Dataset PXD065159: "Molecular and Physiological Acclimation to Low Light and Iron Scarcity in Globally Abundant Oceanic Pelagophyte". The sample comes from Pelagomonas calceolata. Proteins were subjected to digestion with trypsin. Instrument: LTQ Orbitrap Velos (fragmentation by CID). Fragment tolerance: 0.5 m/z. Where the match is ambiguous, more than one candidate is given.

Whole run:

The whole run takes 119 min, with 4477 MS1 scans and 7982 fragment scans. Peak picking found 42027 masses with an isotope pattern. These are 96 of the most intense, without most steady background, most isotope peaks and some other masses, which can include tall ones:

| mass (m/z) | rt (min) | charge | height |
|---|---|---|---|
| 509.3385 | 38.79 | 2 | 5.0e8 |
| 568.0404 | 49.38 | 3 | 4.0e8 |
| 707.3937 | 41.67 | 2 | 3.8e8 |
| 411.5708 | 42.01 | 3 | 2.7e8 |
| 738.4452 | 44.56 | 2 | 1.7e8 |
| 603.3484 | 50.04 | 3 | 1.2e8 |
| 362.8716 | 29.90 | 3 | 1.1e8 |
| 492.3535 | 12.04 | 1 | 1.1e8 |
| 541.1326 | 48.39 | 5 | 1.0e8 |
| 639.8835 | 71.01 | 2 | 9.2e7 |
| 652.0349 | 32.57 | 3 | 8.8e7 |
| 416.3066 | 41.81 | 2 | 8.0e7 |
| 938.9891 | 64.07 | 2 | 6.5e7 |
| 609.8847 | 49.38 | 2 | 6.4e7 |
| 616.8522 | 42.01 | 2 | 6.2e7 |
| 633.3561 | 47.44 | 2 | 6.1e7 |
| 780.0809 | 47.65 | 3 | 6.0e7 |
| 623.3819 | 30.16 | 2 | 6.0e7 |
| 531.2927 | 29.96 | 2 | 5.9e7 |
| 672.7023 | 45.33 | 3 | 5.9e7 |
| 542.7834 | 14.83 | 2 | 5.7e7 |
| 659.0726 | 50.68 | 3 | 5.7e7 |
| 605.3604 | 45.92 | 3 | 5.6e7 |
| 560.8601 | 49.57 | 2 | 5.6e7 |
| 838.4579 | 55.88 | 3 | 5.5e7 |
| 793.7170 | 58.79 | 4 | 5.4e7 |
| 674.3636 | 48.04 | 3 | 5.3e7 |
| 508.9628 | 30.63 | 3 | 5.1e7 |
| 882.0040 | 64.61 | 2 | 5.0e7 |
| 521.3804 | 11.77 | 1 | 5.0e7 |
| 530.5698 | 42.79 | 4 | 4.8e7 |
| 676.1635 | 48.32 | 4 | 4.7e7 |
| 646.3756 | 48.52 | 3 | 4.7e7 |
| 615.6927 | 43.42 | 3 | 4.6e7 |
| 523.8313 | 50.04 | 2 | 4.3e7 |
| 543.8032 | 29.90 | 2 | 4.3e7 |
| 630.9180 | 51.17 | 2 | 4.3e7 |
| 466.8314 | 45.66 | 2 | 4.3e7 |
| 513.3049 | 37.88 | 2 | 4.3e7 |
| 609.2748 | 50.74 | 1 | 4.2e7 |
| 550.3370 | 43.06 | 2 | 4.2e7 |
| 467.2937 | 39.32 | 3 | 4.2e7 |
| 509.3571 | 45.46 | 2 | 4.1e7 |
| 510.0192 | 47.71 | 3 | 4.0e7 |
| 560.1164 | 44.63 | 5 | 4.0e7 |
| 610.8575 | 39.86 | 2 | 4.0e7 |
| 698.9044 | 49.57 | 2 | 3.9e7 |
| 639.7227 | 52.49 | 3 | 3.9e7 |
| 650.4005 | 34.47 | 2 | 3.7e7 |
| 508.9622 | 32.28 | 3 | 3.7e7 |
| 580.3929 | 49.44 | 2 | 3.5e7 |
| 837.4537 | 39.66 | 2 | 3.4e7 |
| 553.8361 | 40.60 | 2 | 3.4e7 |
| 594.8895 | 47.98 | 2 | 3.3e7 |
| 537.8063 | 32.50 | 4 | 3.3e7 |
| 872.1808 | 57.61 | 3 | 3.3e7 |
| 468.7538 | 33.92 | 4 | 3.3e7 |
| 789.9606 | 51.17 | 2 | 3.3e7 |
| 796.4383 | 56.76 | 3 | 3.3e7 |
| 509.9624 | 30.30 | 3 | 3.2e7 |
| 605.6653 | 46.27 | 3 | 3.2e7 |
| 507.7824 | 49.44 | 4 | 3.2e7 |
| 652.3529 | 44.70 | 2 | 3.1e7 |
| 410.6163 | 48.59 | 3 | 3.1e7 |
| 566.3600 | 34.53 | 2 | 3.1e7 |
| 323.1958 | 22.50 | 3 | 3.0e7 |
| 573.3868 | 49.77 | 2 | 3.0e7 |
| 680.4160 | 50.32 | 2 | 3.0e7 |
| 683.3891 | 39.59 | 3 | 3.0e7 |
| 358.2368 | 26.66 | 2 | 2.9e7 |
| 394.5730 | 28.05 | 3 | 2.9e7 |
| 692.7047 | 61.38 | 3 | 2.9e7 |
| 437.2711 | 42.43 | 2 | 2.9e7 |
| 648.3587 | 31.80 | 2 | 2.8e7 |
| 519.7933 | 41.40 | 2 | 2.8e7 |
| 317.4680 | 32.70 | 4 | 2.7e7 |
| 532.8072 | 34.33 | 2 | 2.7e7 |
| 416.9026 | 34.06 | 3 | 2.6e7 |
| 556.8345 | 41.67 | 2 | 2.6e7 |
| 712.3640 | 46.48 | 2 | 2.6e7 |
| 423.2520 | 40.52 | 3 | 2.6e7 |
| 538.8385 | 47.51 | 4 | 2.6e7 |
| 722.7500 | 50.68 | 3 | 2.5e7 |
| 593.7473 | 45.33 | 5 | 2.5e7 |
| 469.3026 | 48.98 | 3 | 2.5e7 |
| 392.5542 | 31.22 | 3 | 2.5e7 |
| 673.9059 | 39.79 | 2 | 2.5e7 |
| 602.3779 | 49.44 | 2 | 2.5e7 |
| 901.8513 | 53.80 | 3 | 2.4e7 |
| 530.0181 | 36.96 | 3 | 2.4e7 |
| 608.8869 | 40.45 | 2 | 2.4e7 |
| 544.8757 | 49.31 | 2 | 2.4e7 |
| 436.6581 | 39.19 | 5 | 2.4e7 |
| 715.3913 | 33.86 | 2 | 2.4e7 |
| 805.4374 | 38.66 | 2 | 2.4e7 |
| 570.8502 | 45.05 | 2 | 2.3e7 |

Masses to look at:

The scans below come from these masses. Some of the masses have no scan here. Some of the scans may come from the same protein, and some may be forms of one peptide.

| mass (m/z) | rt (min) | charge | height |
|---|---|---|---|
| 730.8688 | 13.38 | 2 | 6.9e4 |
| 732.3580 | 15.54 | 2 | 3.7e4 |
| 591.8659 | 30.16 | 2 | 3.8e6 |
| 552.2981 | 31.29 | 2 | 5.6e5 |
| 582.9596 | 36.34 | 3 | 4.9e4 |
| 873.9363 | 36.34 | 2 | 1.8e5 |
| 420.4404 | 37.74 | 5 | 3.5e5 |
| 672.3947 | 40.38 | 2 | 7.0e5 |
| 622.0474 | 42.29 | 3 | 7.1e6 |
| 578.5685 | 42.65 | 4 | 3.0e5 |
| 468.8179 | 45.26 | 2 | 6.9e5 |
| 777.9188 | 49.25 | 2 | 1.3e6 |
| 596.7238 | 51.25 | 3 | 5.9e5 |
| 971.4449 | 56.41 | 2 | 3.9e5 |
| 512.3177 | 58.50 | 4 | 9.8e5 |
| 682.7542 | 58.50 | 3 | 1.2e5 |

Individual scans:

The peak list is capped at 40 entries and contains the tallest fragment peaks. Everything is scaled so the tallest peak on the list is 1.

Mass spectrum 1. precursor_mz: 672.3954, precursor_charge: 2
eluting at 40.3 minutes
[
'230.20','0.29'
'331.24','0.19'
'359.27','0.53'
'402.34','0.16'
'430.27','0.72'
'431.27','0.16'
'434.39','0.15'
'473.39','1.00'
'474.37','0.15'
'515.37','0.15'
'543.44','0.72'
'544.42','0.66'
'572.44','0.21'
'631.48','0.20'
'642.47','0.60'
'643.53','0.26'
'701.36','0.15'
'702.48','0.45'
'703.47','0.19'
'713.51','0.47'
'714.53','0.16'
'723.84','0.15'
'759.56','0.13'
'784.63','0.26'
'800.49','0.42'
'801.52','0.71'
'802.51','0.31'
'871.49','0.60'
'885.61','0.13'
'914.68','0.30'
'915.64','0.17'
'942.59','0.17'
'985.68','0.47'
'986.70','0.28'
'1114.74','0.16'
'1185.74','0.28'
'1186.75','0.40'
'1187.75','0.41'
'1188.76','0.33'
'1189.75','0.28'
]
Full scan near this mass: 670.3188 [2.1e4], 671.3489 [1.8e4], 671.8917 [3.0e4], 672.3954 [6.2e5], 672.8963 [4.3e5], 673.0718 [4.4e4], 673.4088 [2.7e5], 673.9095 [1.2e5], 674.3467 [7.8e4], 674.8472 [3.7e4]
Marked peaks: 331.24: a1 | 359.27: b1 | 402.34: y3 or a2 | 430.27: b2 | 431.27: b2 M+1 | 515.37: a3 | 543.44: b3 | 631.48: y6 | 642.47: b4 | 643.53: b4 M+1 | 702.48: y7 | 703.47: y7 M+1 | 713.51: b5 | 714.53: b5 M+1 | 784.63: b6 | 801.52: y8 | 802.51: y8 M+1 | 885.61: b7 | 914.68: y9 | 915.64: y9 M+1 | 942.59: b8 | 985.68: y10 | 986.70: y10 M+1
Peptide matches:
* [+229.1629]-EAIVAATGVQR (99%)

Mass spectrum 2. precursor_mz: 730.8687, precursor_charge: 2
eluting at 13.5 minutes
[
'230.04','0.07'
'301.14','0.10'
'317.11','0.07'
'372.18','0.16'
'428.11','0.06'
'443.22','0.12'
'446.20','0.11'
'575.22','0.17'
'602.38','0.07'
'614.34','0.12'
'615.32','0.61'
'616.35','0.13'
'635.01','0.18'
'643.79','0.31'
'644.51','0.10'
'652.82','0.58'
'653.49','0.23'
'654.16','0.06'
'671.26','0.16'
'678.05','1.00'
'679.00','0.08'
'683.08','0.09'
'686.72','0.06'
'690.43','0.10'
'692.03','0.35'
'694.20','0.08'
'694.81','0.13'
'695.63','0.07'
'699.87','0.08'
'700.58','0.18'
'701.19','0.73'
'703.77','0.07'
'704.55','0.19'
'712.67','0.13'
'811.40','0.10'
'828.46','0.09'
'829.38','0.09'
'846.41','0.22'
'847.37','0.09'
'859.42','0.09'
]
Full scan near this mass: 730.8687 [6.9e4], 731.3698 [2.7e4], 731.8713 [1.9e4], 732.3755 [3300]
Marked peaks: 301.14: b1 | 317.11: y3 | 372.18: b2 | 428.11: y4-H2O | 443.22: b3 | 446.20: y4 | 602.38: y5 | 615.32: b5 | 616.35: b5 M+1 | 643.79: b11^2+ | 846.41: y7 | 847.37: y7 M+1 | 859.42: b7
Peptide matches:
* [+229.1629]-AAAGDDEREAAR (99%)

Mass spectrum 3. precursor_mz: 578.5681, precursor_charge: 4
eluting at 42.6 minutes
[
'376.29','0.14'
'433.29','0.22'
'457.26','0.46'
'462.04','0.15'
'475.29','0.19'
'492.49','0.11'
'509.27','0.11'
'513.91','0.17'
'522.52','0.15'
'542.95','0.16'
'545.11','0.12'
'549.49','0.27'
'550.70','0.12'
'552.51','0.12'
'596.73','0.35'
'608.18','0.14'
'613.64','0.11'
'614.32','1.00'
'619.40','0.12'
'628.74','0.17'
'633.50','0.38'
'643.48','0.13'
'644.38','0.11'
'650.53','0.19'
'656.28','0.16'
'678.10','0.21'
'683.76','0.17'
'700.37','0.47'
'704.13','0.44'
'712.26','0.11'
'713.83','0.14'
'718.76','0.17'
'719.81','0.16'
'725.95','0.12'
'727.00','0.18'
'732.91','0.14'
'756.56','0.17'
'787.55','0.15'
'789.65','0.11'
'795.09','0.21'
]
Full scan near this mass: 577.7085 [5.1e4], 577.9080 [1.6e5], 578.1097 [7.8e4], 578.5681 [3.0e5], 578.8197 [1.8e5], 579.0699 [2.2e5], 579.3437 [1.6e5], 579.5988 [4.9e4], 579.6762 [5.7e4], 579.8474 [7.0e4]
Marked peaks: 457.26: b6^2+ | 513.91: b7^2+ | 549.49: b8^2+ | 614.32: b3 | 643.48: y5 or y13^2+ | 700.37: y6 | 713.83: b11^2+
Peptide matches:
* [+229.1629]-DRIPSDLAMTPGAGGQALRR (90%)

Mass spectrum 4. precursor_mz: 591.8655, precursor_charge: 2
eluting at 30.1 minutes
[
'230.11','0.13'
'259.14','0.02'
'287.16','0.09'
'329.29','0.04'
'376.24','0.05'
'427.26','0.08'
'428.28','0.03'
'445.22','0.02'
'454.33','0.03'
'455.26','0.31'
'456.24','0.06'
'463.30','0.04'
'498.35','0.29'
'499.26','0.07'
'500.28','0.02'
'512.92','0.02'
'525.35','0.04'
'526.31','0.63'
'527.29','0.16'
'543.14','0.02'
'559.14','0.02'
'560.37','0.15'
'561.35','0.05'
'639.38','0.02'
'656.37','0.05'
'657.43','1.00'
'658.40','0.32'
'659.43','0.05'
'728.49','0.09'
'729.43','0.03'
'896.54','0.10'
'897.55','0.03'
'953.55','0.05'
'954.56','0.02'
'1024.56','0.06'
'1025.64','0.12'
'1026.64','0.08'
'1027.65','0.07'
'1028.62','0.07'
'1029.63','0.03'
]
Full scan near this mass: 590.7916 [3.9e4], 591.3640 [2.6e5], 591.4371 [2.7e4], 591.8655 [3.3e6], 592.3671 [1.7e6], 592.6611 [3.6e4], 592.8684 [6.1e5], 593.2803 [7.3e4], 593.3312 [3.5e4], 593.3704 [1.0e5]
Marked peaks: 259.14: a1 | 287.16: b1 | 329.29: y4^2+ | 376.24: y1 | 427.26: a3 | 445.22: y2-H2O | 455.26: b3 | 456.24: b3 M+1 | 463.30: y2 | 498.35: a4 | 526.31: b4 | 527.29: b4 M+1 | 560.37: y3 | 561.35: y3 M+1 | 639.38: y4-H2O | 657.43: y4 | 658.40: y4 M+1 | 728.49: y5 | 729.43: y5 M+1 | 896.54: y7 | 897.55: y7 M+1
Peptide matches:
* [+229.1629]-GPAAPPSK[+229.1629] (99%)

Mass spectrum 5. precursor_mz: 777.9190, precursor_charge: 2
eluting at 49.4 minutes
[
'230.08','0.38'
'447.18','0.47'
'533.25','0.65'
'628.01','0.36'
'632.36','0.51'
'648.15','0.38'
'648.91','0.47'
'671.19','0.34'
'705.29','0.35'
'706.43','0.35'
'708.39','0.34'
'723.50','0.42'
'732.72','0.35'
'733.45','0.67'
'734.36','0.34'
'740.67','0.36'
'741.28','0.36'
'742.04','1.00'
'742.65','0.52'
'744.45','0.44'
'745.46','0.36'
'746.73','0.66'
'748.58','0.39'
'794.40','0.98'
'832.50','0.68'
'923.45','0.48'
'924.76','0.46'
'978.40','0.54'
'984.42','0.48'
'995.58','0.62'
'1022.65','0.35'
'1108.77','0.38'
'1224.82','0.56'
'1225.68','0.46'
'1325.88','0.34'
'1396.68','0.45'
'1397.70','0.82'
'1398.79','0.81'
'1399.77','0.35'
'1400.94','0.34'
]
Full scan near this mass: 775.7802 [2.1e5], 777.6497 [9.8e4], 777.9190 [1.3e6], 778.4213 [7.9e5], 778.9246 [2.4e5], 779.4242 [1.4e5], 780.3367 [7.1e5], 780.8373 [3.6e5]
Marked peaks: 447.18: y5 | 533.25: b3 | 632.36: b4 | 723.50: y7 | 794.40: y8 | 832.50: b6 | 923.45: y9 | 995.58: b7 | 1022.65: y10 | 1108.77: b8 | 1224.82: y12 | 1225.68: y12 M+1
Peptide matches:
* [+229.1629]-TTTVEAYIAGSGR (99%)

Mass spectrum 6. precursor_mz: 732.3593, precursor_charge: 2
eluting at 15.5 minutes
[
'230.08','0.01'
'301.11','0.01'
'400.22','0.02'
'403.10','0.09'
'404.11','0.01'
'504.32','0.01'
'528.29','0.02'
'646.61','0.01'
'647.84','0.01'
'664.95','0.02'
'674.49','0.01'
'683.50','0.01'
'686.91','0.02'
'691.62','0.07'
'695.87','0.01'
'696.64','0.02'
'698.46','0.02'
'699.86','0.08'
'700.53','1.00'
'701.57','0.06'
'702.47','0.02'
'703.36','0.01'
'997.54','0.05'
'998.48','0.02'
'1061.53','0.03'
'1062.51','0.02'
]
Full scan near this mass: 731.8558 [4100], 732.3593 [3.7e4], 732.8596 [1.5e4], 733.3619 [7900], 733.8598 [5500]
Marked peaks: 403.10: y4 | 404.11: y4 M+1 | 1061.53: b8 | 1062.51: b8 M+1
Peptide matches:
* [+229.1629]-AVQSSPM[+15.9949]DGNGR (90%)

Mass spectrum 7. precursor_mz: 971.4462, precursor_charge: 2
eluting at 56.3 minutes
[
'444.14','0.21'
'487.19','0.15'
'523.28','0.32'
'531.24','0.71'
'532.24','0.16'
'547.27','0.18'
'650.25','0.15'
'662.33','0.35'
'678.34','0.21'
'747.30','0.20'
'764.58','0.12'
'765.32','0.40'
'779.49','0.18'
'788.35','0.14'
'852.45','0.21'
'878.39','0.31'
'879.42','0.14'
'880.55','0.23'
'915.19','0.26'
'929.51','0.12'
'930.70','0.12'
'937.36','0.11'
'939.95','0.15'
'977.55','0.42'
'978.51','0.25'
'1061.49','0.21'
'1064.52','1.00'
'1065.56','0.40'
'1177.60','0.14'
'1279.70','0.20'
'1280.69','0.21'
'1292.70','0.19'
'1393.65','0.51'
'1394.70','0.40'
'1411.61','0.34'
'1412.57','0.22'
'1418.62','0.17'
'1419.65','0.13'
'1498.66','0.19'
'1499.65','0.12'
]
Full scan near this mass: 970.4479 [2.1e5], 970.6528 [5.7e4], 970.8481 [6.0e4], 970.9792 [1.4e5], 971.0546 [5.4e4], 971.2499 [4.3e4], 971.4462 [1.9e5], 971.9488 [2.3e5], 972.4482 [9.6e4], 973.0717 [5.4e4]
Marked peaks: 444.14: y4 | 487.19: b6 | 531.24: y5 | 532.24: y5 M+1 | 650.25: b7 | 678.34: y6 | 747.30: b8-H2O | 765.32: b8 | 779.49: y7 | 878.39: b9 | 879.42: b9 M+1 | 880.55: y8 | 915.19: y18^2+ | 977.55: y9 | 978.51: y9 M+1 | 1064.52: y10 | 1065.56: y10 M+1 | 1177.60: y11 | 1292.70: y12 | 1393.65: b14-H2O | 1394.70: b14-H2O M+1 | 1411.61: b14 | 1412.57: b14 M+1 | 1498.66: b15 | 1499.65: b15 M+1
Peptide matches:
* [+42.0106]-ASTGAGYDLSPTTFSPDGR (99%)

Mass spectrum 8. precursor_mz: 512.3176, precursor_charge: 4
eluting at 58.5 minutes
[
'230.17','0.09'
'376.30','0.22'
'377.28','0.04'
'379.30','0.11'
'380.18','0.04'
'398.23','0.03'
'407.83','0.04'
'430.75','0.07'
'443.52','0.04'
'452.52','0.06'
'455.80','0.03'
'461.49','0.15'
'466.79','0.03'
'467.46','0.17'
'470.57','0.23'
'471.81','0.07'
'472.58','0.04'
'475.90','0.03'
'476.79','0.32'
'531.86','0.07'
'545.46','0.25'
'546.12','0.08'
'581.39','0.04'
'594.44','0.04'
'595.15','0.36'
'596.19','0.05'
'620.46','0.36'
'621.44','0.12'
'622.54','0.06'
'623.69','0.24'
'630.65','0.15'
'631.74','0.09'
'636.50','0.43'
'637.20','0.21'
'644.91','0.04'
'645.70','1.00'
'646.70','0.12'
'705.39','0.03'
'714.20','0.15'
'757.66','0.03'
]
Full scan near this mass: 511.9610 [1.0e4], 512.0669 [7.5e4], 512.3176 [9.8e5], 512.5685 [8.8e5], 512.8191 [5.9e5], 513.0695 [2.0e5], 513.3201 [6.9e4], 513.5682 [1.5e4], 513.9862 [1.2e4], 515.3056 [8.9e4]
Marked peaks: 376.30: y1 | 377.28: y1 M+1 | 379.30: y4^2+ | 407.83: b3^2+ | 476.79: b9^3+ | 545.46: b6^2+ | 581.39: y8^2+ | 595.15: b7^2+ | 620.46: y3 | 621.44: y3 M+1 | 636.50: b8-H2O^2+ | 645.70: b8^2+ | 714.20: b9^2+
Peptide matches:
* [+229.1629]-NK[+229.1629]IAGFVTHLMK[+229.1629] (99%)

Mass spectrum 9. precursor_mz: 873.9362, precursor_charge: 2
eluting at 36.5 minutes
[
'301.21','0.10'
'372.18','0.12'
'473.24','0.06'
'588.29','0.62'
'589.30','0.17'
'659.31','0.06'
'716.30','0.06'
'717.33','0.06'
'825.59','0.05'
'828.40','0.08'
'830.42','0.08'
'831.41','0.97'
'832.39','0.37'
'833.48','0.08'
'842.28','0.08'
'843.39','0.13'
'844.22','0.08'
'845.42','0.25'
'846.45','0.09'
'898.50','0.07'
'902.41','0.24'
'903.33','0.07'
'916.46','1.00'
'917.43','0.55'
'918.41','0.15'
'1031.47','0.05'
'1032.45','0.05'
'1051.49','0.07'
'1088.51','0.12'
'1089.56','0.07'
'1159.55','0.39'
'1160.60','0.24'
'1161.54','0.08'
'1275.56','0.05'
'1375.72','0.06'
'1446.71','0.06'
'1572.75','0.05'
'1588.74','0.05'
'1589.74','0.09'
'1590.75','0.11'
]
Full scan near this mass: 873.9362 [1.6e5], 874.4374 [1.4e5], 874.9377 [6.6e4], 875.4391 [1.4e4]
Marked peaks: 301.21: b1 | 372.18: b2 | 473.24: b3 | 588.29: b4 | 589.30: b4 M+1 | 659.31: b5 | 716.30: b6 | 828.40: y9-NH3 | 831.41: b7 | 832.39: b7 M+1 | 845.42: y9 | 846.45: y9 M+1 | 898.50: y10-H2O | 902.41: b8 | 903.33: b8 M+1 | 916.46: y10 | 917.43: y10 M+1 | 1031.47: y11 | 1088.51: y12 | 1089.56: y12 M+1 | 1159.55: y13 | 1160.60: y13 M+1 | 1375.72: y15 | 1446.71: y16 | 1572.75: b16
Peptide matches:
* [+229.1629]-AATDAGDAPGATAAAMR (99%)

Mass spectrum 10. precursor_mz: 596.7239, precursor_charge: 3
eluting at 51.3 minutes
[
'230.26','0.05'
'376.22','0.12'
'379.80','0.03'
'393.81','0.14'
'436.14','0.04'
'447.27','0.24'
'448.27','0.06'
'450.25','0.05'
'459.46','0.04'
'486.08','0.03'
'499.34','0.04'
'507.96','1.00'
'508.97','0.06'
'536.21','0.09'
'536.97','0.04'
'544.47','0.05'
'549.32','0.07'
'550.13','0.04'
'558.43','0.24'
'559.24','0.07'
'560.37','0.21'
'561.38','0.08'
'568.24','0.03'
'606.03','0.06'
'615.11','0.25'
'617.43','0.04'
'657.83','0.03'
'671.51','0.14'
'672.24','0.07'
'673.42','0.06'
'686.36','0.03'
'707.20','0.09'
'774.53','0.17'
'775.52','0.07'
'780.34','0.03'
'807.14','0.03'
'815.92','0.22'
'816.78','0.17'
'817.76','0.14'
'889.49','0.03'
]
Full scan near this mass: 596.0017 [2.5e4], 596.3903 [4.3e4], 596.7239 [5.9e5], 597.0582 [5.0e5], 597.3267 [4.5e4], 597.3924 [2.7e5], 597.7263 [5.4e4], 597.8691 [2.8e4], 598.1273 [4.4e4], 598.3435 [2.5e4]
Marked peaks: 376.22: y1 | 393.81: b3^2+ | 447.27: y2 | 448.27: y2 M+1 | 450.25: b4^2+ | 507.96: b5^2+ | 549.32: b6-H2O^2+ | 558.43: b6^2+ | 560.37: y3 | 561.38: y3 M+1 | 615.11: b7^2+ | 671.51: b8^2+ | 707.20: b9^2+ | 774.53: y5 | 775.52: y5 M+1 | 889.49: y6
Peptide matches:
* [+229.1629]-K[+229.1629]AQLDTLLAK[+229.1629] (99%)

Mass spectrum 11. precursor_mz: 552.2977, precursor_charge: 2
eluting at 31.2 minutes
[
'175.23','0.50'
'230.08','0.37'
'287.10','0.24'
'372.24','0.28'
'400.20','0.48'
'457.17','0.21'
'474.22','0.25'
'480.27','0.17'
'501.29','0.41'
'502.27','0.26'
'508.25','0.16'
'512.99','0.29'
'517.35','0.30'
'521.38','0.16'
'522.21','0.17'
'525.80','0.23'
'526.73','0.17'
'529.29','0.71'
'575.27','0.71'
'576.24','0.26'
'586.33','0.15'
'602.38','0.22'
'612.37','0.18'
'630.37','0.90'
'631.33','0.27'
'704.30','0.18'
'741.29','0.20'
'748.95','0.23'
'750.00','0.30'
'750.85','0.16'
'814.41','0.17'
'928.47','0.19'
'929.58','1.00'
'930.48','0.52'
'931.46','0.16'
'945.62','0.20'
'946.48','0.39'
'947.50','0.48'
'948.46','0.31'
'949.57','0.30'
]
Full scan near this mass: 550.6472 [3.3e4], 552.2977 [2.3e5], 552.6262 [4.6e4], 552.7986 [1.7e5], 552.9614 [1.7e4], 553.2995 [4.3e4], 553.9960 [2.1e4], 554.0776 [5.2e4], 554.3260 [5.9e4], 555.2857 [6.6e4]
Marked peaks: 175.23: y1 | 287.10: b1 | 372.24: a2 | 400.20: b2 | 457.17: y4-NH3 | 474.22: y4 | 501.29: a3 | 529.29: b3 | 575.27: y5 | 576.24: y5 M+1 | 602.38: a4 | 612.37: b4-H2O | 630.37: b4 | 631.33: b4 M+1 | 704.30: y6 | 814.41: b6 | 929.58: b7 | 930.48: b7 M+1
Peptide matches:
* [+229.1629]-GLETPSDR (99%)

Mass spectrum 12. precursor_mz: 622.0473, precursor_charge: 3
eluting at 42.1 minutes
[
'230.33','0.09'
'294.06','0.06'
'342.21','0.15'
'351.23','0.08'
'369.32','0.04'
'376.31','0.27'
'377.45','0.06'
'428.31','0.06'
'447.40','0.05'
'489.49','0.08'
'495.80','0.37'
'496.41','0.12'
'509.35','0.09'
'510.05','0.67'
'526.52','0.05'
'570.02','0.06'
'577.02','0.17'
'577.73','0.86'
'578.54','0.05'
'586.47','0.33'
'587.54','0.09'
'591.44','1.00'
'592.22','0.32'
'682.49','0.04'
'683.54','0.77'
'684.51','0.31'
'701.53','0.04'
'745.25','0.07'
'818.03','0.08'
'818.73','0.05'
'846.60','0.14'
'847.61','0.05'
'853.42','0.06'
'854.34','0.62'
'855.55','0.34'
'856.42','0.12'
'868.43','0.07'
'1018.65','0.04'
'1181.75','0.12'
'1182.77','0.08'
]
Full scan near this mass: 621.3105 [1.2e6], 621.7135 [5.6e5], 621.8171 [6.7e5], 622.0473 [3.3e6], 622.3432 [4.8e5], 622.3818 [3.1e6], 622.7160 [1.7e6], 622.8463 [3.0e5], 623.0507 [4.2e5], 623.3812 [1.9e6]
Marked peaks: 294.06: y3^2+ | 342.21: y4^2+ or b3-H2O^2+ | 351.23: b3^2+ | 376.31: y1 | 377.45: y1 M+1 | 428.31: b5^2+ | 489.49: y2 | 496.41: y6-H2O^2+ | 510.05: b6^2+ | 586.47: y3 | 587.54: y3 M+1 | 591.44: b7^2+ | 683.54: y4 | 684.51: y4 M+1 | 701.53: b3 | 745.25: b10^2+ | 846.60: y5 | 847.61: y5 M+1 | 1018.65: b6 | 1181.75: b7 | 1182.77: b7 M+1
Peptide matches:
* [+229.1629]-GGK[+229.1629]PGYYPPIK[+229.1629] (99%)

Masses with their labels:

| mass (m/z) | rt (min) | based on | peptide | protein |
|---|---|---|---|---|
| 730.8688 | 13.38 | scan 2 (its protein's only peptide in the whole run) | [+229.1629]-AAAGDDEREAAR | Thioredoxin domain-containing protein (A0A8J2WDA1) (rests on one peptide) |
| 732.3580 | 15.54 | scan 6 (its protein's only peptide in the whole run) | [+229.1629]-AVQSSPM[+15.9949]DGNGR | F5/8 type C domain-containing protein (A0A8J2X3Z6) (rests on one peptide) |
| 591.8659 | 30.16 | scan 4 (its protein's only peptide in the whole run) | [+229.1629]-GPAAPPSK[+229.1629] | Myb-like domain-containing protein (A0A8J2SW60) (rests on one peptide) |
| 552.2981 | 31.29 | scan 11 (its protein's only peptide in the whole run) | [+229.1629]-GLETPSDR | Actin-related protein 2/3 complex subunit 5 (A0A8J2SFY0) (rests on one peptide) |
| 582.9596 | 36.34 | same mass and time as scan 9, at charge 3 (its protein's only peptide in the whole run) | [+229.1629]-AATDAGDAPGATAAAMR | Uncharacterized protein (A0A8J2SHL4) (rests on one peptide) |
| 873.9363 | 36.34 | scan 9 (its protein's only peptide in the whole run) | [+229.1629]-AATDAGDAPGATAAAMR | Uncharacterized protein (A0A8J2SHL4) (rests on one peptide) |
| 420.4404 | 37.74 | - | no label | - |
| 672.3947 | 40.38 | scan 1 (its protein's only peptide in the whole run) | [+229.1629]-EAIVAATGVQR | RING-type domain-containing protein (A0A8J2SPL8) (rests on one peptide) |
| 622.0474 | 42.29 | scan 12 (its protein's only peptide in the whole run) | [+229.1629]-GGK[+229.1629]PGYYPPIK[+229.1629] | Plastid light harvesting protein (A0A8J2SXA1) (rests on one peptide) |
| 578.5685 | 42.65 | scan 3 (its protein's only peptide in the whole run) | [+229.1629]-DRIPSDLAMTPGAGGQALRR | ATP-grasp domain-containing protein (A0A7S3ZWB7) (rests on one peptide) |
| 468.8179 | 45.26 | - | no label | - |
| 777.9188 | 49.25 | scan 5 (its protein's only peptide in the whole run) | [+229.1629]-TTTVEAYIAGSGR | proline--tRNA ligase (A0A7S4E688) (rests on one peptide) |
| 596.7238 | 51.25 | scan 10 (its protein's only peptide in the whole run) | [+229.1629]-K[+229.1629]AQLDTLLAK[+229.1629] | Uncharacterized protein (A0A8J2WXA1) (rests on one peptide) |
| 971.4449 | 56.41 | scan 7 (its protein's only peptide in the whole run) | [+42.0106]-ASTGAGYDLSPTTFSPDGR | Proteasome subunit alpha type (A0A7S4E6P3) (rests on one peptide) |
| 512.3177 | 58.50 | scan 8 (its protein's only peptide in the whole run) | [+229.1629]-NK[+229.1629]IAGFVTHLMK[+229.1629] | 40S ribosomal protein S17 (A0A6S8QJP5) (rests on one peptide) |
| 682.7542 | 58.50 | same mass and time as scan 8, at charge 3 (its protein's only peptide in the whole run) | [+229.1629]-NK[+229.1629]IAGFVTHLMK[+229.1629] | 40S ribosomal protein S17 (A0A6S8QJP5) (rests on one peptide) |